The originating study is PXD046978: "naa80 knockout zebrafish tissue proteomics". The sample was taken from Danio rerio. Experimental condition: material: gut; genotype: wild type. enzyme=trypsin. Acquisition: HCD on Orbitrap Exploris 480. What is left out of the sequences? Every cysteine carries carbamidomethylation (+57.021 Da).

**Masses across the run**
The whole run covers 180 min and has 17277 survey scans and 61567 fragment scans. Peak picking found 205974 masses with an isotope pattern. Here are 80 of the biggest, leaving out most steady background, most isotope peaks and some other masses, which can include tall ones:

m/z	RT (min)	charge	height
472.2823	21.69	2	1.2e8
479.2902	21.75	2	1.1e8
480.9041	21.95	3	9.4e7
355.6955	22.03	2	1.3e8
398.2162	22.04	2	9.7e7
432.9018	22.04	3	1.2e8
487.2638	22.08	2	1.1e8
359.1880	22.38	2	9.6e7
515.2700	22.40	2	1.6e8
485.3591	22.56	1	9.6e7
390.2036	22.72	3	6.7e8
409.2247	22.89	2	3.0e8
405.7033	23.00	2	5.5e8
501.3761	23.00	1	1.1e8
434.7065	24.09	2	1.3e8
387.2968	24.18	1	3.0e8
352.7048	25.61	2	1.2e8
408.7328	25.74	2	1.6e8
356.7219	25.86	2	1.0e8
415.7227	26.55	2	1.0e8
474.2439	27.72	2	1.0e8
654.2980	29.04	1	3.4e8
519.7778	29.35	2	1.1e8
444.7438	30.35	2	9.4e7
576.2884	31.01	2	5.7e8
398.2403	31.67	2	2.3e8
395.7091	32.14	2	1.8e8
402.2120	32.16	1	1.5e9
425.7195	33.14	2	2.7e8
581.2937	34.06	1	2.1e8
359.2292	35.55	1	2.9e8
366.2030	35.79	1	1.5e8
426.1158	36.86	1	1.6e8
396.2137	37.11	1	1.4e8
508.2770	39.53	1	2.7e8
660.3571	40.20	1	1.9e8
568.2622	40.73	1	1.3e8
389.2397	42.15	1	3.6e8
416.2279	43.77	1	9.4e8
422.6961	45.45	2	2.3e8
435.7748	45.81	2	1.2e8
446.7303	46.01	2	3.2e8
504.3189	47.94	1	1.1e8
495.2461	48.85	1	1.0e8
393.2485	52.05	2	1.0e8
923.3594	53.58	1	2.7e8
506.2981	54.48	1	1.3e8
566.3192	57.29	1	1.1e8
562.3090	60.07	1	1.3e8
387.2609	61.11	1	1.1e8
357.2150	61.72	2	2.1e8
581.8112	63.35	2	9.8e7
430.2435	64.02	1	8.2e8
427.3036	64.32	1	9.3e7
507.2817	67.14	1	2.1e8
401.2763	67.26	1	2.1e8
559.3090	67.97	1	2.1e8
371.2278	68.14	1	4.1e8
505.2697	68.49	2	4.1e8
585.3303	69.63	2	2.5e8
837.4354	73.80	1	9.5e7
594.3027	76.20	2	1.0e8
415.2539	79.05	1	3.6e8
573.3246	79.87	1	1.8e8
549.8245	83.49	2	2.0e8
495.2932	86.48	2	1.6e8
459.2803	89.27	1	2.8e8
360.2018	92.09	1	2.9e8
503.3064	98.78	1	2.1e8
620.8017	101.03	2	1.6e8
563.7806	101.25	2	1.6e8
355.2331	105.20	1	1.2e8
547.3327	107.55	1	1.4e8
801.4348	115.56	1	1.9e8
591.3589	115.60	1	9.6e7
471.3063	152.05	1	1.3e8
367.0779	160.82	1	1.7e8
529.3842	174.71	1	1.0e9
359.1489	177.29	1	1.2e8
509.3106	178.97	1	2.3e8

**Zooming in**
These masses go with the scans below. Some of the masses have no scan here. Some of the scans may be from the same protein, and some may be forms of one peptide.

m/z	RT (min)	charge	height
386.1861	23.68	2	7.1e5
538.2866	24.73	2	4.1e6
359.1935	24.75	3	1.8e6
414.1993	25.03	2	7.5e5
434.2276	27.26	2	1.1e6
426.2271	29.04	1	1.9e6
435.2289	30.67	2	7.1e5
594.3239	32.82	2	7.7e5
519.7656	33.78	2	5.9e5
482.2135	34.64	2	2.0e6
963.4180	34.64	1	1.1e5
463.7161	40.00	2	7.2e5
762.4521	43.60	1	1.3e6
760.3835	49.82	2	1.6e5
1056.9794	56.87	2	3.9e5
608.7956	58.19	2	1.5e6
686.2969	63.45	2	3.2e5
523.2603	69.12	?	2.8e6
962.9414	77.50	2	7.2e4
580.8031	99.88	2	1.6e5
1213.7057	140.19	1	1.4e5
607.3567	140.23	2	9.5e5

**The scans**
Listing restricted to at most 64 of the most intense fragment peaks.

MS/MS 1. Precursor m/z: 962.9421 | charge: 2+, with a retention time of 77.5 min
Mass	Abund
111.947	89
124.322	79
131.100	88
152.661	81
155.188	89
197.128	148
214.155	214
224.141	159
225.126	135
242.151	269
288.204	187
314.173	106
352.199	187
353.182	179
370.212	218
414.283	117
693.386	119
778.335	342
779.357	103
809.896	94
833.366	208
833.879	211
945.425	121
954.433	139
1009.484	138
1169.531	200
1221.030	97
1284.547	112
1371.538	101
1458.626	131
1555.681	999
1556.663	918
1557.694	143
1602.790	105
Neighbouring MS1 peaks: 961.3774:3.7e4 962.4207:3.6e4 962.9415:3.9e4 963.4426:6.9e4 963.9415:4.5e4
Match: QLQPSSDCSNDYLEIR
Probability correct: 99%
Lower-ranked matches: none close
Protein: Cubilin (cubn, A0A8M9PME6)
Interpreted peaks:
214.155 a2+
224.141 b2-H2O+
225.126 b2-NH3+
242.151 b2+
288.204 y2+
352.199 b3-H2O+
353.182 b3-NH3+
370.212 b3+
693.386 y5+
778.335 y13++
833.366 y14-H2O++
954.433 precursor-NH3++
1009.484 y8+
1169.531 y9+
1284.547 y10+
1458.626 y12+
1555.681 y13+

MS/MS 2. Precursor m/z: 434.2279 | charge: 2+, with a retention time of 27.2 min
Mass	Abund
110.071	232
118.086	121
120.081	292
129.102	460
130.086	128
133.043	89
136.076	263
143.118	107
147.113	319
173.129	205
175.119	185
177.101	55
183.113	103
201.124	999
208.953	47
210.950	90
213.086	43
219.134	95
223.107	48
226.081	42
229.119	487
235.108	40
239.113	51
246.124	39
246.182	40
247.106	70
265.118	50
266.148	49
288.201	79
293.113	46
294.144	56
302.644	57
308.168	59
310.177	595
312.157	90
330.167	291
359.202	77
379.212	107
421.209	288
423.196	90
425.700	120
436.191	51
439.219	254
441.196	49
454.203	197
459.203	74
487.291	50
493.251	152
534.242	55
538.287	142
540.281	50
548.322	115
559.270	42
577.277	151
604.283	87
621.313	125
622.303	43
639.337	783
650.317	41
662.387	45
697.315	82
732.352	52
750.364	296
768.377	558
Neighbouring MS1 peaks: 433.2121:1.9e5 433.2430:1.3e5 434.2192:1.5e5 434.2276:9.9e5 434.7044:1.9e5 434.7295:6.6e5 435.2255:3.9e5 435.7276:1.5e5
Match: VETVEYK
Probability correct: 99%
Lower-ranked matches: none close
Protein: ADP-ribosylation factor (arf3a, Q6DHP3)
Interpreted peaks:
129.102 y1-H2O+
130.086 y1-NH3+
136.076 Y immonium
147.113 y1+
201.124 a2+
229.119 b2+
265.118 int(EY-CO)
293.113 int(EY)
310.177 y2+
312.157 b3-H2O+
330.167 b3+
421.209 y3-H2O+
439.219 y3+
538.287 y4+
622.303 y5-NH3+
639.337 y5+
750.364 y6-H2O+
768.377 y6+

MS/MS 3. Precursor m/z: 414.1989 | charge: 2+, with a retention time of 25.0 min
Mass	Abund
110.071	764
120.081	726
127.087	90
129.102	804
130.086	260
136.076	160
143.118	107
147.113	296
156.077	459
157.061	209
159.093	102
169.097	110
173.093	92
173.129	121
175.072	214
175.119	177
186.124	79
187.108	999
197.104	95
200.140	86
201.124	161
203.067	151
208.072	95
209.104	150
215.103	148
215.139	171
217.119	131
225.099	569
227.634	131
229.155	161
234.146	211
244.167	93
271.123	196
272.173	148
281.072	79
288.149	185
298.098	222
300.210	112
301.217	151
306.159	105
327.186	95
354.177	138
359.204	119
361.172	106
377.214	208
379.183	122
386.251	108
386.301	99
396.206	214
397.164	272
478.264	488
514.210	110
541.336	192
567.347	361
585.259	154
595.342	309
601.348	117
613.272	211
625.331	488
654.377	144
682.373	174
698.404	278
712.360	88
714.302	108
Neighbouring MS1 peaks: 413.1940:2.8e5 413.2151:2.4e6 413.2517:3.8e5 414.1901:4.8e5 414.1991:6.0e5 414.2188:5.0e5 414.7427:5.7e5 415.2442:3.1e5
Match: SDFTTTR
Probability correct: 90%
Lower-ranked matches: none close
Protein: Cubilin (cubn, A0A8M9PME6)
Interpreted peaks:
120.081 F immonium
175.072 a2+
175.119 y1+
203.067 b2+
359.204 y3-H2O+
377.214 y3+
478.264 y4+
625.331 y5+

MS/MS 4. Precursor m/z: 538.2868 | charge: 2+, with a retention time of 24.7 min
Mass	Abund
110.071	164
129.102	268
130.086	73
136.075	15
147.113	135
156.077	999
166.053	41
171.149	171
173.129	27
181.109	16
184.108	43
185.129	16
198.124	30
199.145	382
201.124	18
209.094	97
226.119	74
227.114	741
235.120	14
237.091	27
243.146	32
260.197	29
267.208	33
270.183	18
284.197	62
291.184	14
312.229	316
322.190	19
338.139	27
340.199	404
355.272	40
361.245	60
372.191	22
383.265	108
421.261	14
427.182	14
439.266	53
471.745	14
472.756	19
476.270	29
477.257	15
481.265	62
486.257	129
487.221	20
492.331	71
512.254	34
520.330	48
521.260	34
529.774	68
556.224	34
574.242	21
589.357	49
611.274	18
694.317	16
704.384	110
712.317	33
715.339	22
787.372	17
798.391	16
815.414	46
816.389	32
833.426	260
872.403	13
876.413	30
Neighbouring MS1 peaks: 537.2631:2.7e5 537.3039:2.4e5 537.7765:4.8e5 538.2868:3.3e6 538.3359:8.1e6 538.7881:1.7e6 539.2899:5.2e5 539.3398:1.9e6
Match: NKEDIDTIK
Probability correct: 99%
Lower-ranked matches: none close
Protein: Cubilin (cubn, A0A8M9PME6)
Interpreted peaks:
129.102 y1-H2O+
130.086 y1-NH3+
147.113 y1+
226.119 b2-NH3+
243.146 b2+
260.197 y2+
361.245 y3+
372.191 b3+
472.756 y8-NH3++
476.270 y4+
481.265 y8++
487.221 b4+
529.774 precursor-NH3++
589.357 y5+
704.384 y6+
815.414 y7-H2O+
833.426 y7+

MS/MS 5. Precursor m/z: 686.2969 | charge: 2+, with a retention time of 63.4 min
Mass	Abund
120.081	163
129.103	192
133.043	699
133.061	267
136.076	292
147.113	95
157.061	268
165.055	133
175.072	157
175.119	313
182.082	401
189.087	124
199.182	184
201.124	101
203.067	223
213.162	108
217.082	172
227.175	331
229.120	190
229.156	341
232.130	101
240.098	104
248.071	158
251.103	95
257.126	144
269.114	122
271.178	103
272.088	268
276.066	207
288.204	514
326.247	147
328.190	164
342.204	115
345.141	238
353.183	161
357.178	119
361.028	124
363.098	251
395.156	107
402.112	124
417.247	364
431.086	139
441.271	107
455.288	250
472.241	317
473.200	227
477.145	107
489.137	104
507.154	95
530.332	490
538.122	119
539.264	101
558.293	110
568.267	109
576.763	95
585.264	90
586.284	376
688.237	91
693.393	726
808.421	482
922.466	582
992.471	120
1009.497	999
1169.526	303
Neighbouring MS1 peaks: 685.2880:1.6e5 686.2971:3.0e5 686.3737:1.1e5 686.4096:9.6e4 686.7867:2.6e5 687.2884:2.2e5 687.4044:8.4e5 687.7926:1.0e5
Compared with scan 1, the neutral mass is about 553.29 Da lighter. The peaks in common include scan 1's y2+, y5+, y8+ and y9+.
Match: SDCSNDYLEIR
Probability correct: 99%
Lower-ranked matches: none close
Protein: Cubilin (cubn, A0A8M9PME6)
Interpreted peaks:
133.043 C(cam) immonium
136.076 Y immonium
175.072 a2+
175.119 y1+
203.067 b2+
248.071 int(CS)
271.178 y2-NH3+
276.066 int(DC)
288.204 y2+
363.098 b3+
417.247 y3+
530.332 y4+
585.264 y9++
693.393 y5+
808.421 y6+
922.466 y7+
992.471 y8-NH3+
1009.497 y8+
1169.526 y9+

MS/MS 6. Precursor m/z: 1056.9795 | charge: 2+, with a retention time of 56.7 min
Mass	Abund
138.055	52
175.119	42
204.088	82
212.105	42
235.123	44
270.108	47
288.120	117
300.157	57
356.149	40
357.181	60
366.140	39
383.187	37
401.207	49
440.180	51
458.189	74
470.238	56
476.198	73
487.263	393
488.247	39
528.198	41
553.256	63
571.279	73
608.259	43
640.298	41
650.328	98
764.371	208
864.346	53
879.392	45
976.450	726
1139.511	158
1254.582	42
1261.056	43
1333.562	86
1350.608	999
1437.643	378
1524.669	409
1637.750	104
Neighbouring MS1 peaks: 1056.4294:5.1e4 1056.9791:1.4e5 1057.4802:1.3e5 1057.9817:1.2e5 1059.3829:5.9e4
Match: TSTGELSSPNYPDNYPTNR
Probability correct: 99%
Lower-ranked matches: none close
Protein: Cubilin (cubn, A0A8M9PME6)
Interpreted peaks:
175.119 y1+
212.105 int(PN)
270.108 int(TGE-H2O)
288.120 int(TGE)
300.157 int(GEL)
401.207 int(TGEL)
458.189 b5-H2O+
470.238 y4-NH3+
476.198 b5+
487.263 y4+
571.279 b6-H2O+
650.328 y5+
764.371 y6+
879.392 y7+
976.450 y8+
1139.511 y9+
1350.608 y11+
1437.643 y12+
1524.669 y13+
1637.750 y14+

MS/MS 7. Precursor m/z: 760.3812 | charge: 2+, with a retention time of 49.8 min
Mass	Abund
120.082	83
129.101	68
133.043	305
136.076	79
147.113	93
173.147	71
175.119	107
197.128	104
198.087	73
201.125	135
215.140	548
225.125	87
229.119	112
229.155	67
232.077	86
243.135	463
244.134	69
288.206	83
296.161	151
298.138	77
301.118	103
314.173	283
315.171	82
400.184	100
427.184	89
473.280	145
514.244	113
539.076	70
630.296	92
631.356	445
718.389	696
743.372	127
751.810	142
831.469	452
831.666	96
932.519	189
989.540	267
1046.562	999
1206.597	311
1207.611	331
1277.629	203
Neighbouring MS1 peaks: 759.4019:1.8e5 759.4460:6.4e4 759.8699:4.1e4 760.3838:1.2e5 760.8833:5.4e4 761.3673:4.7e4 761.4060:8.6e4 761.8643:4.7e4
Match: ELACGGTLSGTGQIR
Probability correct: 99%
Lower-ranked matches: none close
Protein: Cubilin (cubn, A0A8M9PME6)
Interpreted peaks:
133.043 C(cam) immonium
175.119 y1+
201.125 int(LS)
215.140 a2+
225.125 b2-H2O+
232.077 int(AC)
243.135 b2+
288.206 y2+
296.161 b3-H2O+
314.173 b3+
473.280 y4+
631.356 y6+
718.389 y7+
831.469 y8+
932.519 y9+
989.540 y10+
1046.562 y11+
1206.597 y12+
1207.611 y12+ isotope
1277.629 y13+

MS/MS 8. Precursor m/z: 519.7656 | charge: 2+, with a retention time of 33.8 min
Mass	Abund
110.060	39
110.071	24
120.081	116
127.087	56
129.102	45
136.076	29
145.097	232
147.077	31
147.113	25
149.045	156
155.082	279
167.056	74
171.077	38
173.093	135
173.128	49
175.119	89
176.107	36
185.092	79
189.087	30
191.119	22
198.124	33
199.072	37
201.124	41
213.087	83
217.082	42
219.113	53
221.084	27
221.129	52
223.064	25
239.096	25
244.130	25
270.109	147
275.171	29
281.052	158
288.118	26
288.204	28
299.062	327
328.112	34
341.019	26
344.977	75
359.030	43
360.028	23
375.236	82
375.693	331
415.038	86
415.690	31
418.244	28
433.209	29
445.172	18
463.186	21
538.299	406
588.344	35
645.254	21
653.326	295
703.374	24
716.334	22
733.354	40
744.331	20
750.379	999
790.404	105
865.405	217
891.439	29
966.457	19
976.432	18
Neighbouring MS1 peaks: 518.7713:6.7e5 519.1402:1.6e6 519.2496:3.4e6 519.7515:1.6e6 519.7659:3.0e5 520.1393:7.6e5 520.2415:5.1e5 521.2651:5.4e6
Match: FTSDAVVSGR
Probability correct: 90%
Lower-ranked matches: none close
Protein: Cubilin (cubn, A0A8M9PME6)
Interpreted peaks:
120.081 F immonium
175.119 y1+
221.129 a2+
418.244 y4+
588.344 y6+
703.374 y7+
790.404 y8+
891.439 y9+

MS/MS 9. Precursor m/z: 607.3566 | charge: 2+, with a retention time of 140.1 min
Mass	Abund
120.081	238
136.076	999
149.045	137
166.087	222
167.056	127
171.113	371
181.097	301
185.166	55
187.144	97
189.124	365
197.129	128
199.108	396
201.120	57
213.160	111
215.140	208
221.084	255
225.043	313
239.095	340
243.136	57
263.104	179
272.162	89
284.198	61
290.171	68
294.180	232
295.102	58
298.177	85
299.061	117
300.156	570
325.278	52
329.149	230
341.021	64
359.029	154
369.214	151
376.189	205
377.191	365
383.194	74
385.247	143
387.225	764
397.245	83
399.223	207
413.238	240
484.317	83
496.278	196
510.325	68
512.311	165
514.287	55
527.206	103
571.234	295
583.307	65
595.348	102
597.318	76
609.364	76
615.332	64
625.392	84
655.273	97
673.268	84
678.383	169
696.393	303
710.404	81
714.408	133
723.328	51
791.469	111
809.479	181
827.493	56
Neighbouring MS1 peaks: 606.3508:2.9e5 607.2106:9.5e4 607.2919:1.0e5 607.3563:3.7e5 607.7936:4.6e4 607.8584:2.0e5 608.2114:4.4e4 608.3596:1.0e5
Match: LGEIVTTIPTIG
Probability correct: 99%
Lower-ranked matches: none close
Protein: ADP-ribosylation factor (arf3a, Q6DHP3)
Interpreted peaks:
171.113 b2+
189.124 y2+
272.162 a3+
290.171 y3+
300.156 b3+
369.214 y4-H2O+
385.247 a4+
387.225 y4+
399.223 int(GEIV)
413.238 b4+
484.317 a5+
512.311 b5+
595.348 b6-H2O+
696.393 b7-H2O+
714.408 b7+
809.479 b8-H2O+
827.493 b8+

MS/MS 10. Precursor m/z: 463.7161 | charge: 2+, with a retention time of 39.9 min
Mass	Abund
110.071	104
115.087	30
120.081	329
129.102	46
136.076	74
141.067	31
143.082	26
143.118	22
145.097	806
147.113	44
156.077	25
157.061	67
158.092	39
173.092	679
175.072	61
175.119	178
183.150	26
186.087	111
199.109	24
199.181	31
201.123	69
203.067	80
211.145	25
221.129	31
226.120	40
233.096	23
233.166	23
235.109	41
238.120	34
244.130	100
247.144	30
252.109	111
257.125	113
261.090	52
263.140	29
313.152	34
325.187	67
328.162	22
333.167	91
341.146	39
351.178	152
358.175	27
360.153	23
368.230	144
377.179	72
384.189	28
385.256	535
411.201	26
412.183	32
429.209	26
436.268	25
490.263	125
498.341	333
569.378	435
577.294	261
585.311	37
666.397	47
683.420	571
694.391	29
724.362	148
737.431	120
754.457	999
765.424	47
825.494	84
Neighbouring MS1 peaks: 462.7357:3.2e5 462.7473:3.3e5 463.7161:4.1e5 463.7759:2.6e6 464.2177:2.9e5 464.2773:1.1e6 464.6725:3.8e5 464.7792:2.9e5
Match: SDFSISDR
Probability correct: 90%
Lower-ranked matches: none close
Protein: Cubilin (cubn, A0A8M9PME6)
Interpreted peaks:
120.081 F immonium
158.092 y1-NH3+
175.072 a2+
175.119 y1+
203.067 b2+
360.153 y3-NH3+
377.179 y3+
490.263 y4+
577.294 y5+
724.362 y6+

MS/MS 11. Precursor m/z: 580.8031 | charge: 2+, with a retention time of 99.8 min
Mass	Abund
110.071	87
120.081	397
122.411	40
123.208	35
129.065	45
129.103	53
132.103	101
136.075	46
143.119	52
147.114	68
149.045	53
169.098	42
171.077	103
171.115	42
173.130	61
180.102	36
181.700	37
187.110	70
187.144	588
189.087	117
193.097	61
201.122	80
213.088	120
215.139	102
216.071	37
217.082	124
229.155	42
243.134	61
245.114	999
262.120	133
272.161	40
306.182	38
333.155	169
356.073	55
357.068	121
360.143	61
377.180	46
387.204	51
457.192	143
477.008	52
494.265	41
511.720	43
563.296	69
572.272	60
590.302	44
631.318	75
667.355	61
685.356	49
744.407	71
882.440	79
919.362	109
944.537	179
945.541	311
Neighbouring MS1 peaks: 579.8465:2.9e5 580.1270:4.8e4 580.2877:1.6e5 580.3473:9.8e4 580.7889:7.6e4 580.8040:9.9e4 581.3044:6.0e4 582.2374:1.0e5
Match: TDSIIHTGGFL
Probability correct: 85%
Lower-ranked matches: none close
Protein: Cubilin (cubn, A0A8M9PME6)
Interpreted peaks:
110.071 H immonium
120.081 F immonium
132.103 y1+
189.087 a2+
217.082 b2+
262.120 int(GGF)
494.265 y5+
631.318 y6+
667.355 b6+
744.407 y7+
882.440 b9+
944.537 y9+

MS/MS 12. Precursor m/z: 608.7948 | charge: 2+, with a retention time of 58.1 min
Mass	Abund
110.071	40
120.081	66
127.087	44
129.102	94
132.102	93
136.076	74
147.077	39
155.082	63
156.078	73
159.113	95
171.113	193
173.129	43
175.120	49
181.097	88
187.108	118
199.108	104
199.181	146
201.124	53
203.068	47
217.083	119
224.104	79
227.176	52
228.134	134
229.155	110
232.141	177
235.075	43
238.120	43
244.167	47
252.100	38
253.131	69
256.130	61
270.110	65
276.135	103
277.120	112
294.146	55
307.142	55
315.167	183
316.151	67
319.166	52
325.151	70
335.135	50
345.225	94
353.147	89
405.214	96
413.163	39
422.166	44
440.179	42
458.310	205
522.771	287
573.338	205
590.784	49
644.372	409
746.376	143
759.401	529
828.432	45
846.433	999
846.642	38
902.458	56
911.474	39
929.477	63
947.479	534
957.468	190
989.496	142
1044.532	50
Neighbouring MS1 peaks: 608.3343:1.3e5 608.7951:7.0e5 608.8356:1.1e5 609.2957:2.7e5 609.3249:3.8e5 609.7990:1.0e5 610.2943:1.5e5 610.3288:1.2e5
Match: DGPTSDADLIGR
Probability correct: 99%
Lower-ranked matches: none close
Protein: Cubilin (cubn, A0A8M9PME6)
Interpreted peaks:
127.087 int(GP-CO)
155.082 int(GP)
171.113 int(IG)
175.120 y1+
181.097 int(PT-H2O)
199.108 int(PT)
199.181 int(LI-CO)
203.068 int(SD)
227.176 int(LI)
232.141 y2+
238.120 int(GPT-H2O)
252.100 b3-H2O+
256.130 int(GPT)
270.110 b3+
345.225 y3+
353.147 b4-H2O+
440.179 b5-H2O+
458.310 y4+
522.771 y10++
573.338 y5+
644.372 y6+
759.401 y7+
828.432 y8-H2O+
846.433 y8+
929.477 y9-H2O+
947.479 y9+
1044.532 y10+

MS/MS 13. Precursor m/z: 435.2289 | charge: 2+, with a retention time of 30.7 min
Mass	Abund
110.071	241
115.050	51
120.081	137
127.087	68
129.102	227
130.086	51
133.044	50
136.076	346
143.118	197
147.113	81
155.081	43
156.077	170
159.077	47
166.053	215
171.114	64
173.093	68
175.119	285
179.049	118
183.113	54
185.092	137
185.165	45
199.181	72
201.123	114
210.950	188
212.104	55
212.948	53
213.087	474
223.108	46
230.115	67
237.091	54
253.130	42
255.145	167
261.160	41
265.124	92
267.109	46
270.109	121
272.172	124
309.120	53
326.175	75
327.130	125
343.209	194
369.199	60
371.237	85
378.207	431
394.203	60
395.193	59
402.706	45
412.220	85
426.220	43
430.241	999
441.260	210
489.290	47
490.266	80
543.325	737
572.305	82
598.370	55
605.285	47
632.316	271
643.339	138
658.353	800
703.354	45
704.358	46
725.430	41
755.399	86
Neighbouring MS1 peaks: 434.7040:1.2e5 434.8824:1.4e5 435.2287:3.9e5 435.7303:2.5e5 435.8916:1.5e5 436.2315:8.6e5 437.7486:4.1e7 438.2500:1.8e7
Match: GGPDLSAPR
Probability correct: 99%
Lower-ranked matches: none close
Protein: Cubilin (cubn, A0A8M9PME6)
Interpreted peaks:
115.050 b2+
127.087 int(GP-CO)
155.081 int(GP)
159.077 int(SA)
175.119 y1+
183.113 int(LS-H2O)
185.092 int(PD-CO)
201.123 int(LS)
212.104 b3+
213.087 int(PD)
255.145 y2-NH3+
270.109 int(GPD)
272.172 y2+
309.120 b4-H2O+
327.130 b4+
343.209 y3+
369.199 y7-H2O++
378.207 y7++
426.220 precursor-H2O++
430.241 y4+
543.325 y5+
658.353 y6+
755.399 y7+

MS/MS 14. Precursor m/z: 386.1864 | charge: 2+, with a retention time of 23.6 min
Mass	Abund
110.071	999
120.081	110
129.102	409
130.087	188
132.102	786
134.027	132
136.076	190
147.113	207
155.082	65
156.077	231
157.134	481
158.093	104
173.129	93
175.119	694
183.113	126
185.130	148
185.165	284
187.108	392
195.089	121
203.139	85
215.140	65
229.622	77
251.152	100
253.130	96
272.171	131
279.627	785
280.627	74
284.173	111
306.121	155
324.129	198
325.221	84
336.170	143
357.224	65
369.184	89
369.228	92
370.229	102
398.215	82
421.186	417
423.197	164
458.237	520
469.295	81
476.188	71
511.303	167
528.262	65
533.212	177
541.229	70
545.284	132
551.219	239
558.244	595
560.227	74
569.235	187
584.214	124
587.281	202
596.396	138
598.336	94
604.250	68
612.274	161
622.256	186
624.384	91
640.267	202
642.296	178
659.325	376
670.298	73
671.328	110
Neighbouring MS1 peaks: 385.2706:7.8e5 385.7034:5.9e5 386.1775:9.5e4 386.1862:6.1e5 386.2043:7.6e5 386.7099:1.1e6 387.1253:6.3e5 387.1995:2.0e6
Match: no reliable match

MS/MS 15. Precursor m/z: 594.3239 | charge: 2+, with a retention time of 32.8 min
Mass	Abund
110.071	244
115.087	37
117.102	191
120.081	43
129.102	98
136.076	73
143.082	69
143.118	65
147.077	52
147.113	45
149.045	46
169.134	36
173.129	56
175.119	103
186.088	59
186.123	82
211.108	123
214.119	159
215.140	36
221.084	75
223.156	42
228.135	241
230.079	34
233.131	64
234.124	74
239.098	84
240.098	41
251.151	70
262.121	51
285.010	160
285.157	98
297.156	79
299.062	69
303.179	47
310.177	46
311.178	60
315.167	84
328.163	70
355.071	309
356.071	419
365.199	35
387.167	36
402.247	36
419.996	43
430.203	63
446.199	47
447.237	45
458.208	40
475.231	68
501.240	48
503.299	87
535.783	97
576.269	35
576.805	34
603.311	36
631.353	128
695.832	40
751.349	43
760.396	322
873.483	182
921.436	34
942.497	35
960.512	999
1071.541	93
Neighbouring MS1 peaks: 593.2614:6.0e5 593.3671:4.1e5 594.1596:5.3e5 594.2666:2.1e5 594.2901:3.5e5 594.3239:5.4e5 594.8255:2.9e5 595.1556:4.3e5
Match: VQSIEQTVQR
Probability correct: 99%
Lower-ranked matches: none close
Protein: Cubilin (cubn, A0A8M9PME6)
Interpreted peaks:
175.119 y1+
211.108 b2-NH3+
228.135 b2+
297.156 b3-H2O+
303.179 y2+
315.167 b3+
402.247 y3+
503.299 y4+
535.783 y9-H2O++
631.353 y5+
760.396 y6+
873.483 y7+
942.497 y8-H2O+
960.512 y8+
1071.541 y9-NH3+

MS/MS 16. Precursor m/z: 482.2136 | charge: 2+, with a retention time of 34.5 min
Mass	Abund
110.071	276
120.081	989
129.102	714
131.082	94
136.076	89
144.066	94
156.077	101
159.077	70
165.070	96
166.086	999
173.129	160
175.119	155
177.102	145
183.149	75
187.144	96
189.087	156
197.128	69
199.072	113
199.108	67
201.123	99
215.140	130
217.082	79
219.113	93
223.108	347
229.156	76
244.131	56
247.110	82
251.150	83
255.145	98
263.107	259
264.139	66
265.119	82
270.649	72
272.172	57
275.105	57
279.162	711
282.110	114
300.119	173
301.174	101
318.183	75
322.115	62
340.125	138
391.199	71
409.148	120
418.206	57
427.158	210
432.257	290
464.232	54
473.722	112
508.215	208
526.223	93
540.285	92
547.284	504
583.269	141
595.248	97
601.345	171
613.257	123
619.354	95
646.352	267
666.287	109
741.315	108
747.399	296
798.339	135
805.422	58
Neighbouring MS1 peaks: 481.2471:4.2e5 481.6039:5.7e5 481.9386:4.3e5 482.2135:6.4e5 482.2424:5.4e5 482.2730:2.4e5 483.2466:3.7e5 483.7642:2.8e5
Match: SDHSVSAGGF
Probability correct: 99%
Lower-ranked matches: none close
Protein: Cubilin (cubn, A0A8M9PME6)
Interpreted peaks:
110.071 H immonium
120.081 F immonium
166.086 y1+
223.108 y2+
322.115 b3-H2O+
340.125 b3+
409.148 b4-H2O+
427.158 b4+
508.215 b5-H2O+
526.223 b5+
595.248 b6-H2O+
613.257 b6+
666.287 b7-H2O+
741.315 b8+
798.339 b9+

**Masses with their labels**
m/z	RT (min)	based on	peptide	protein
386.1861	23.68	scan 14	unassigned	-
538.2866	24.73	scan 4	NKEDIDTIK	cubn
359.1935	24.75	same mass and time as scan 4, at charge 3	NKEDIDTIK	cubn
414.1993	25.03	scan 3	SDFTTTR	cubn
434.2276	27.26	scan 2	VETVEYK	arf3a
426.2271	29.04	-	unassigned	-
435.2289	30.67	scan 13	GGPDLSAPR	cubn
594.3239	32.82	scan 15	VQSIEQTVQR	cubn
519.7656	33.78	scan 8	FTSDAVVSGR	cubn
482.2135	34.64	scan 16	SDHSVSAGGF	cubn
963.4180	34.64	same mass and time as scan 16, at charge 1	SDHSVSAGGF	cubn
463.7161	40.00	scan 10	SDFSISDR	cubn
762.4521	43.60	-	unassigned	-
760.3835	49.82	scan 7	ELACGGTLSGTGQIR	cubn
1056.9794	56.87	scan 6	TSTGELSSPNYPDNYPTNR	cubn
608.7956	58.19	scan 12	DGPTSDADLIGR	cubn
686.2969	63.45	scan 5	SDCSNDYLEIR	cubn
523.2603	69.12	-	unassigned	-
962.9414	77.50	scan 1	QLQPSSDCSNDYLEIR	cubn
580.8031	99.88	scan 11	TDSIIHTGGFL	cubn
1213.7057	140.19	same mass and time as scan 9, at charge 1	LGEIVTTIPTIG	arf3a
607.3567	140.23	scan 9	LGEIVTTIPTIG	arf3a

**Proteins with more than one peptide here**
- Scans 1, 3, 4, 5, 6, 7, 8, 10, 11, 12, 13, 15 and 16: 13 peptides of Cubilin (cubn, A0A8M9PME6). These scans cover residues 87-95, 121-130, 573-582, 689-696, 821-835, 1064-1082, 1270-1280, 1465-1473, 1500-1509, 1801-1816, 2295-2306 and 3494-3500 of its 3626 residues.
- Scans 2 and 9: 2 peptides of ADP-ribosylation factor (arf3a, Q6DHP3). These scans cover residues 39-50 and 53-59 of its 181 residues.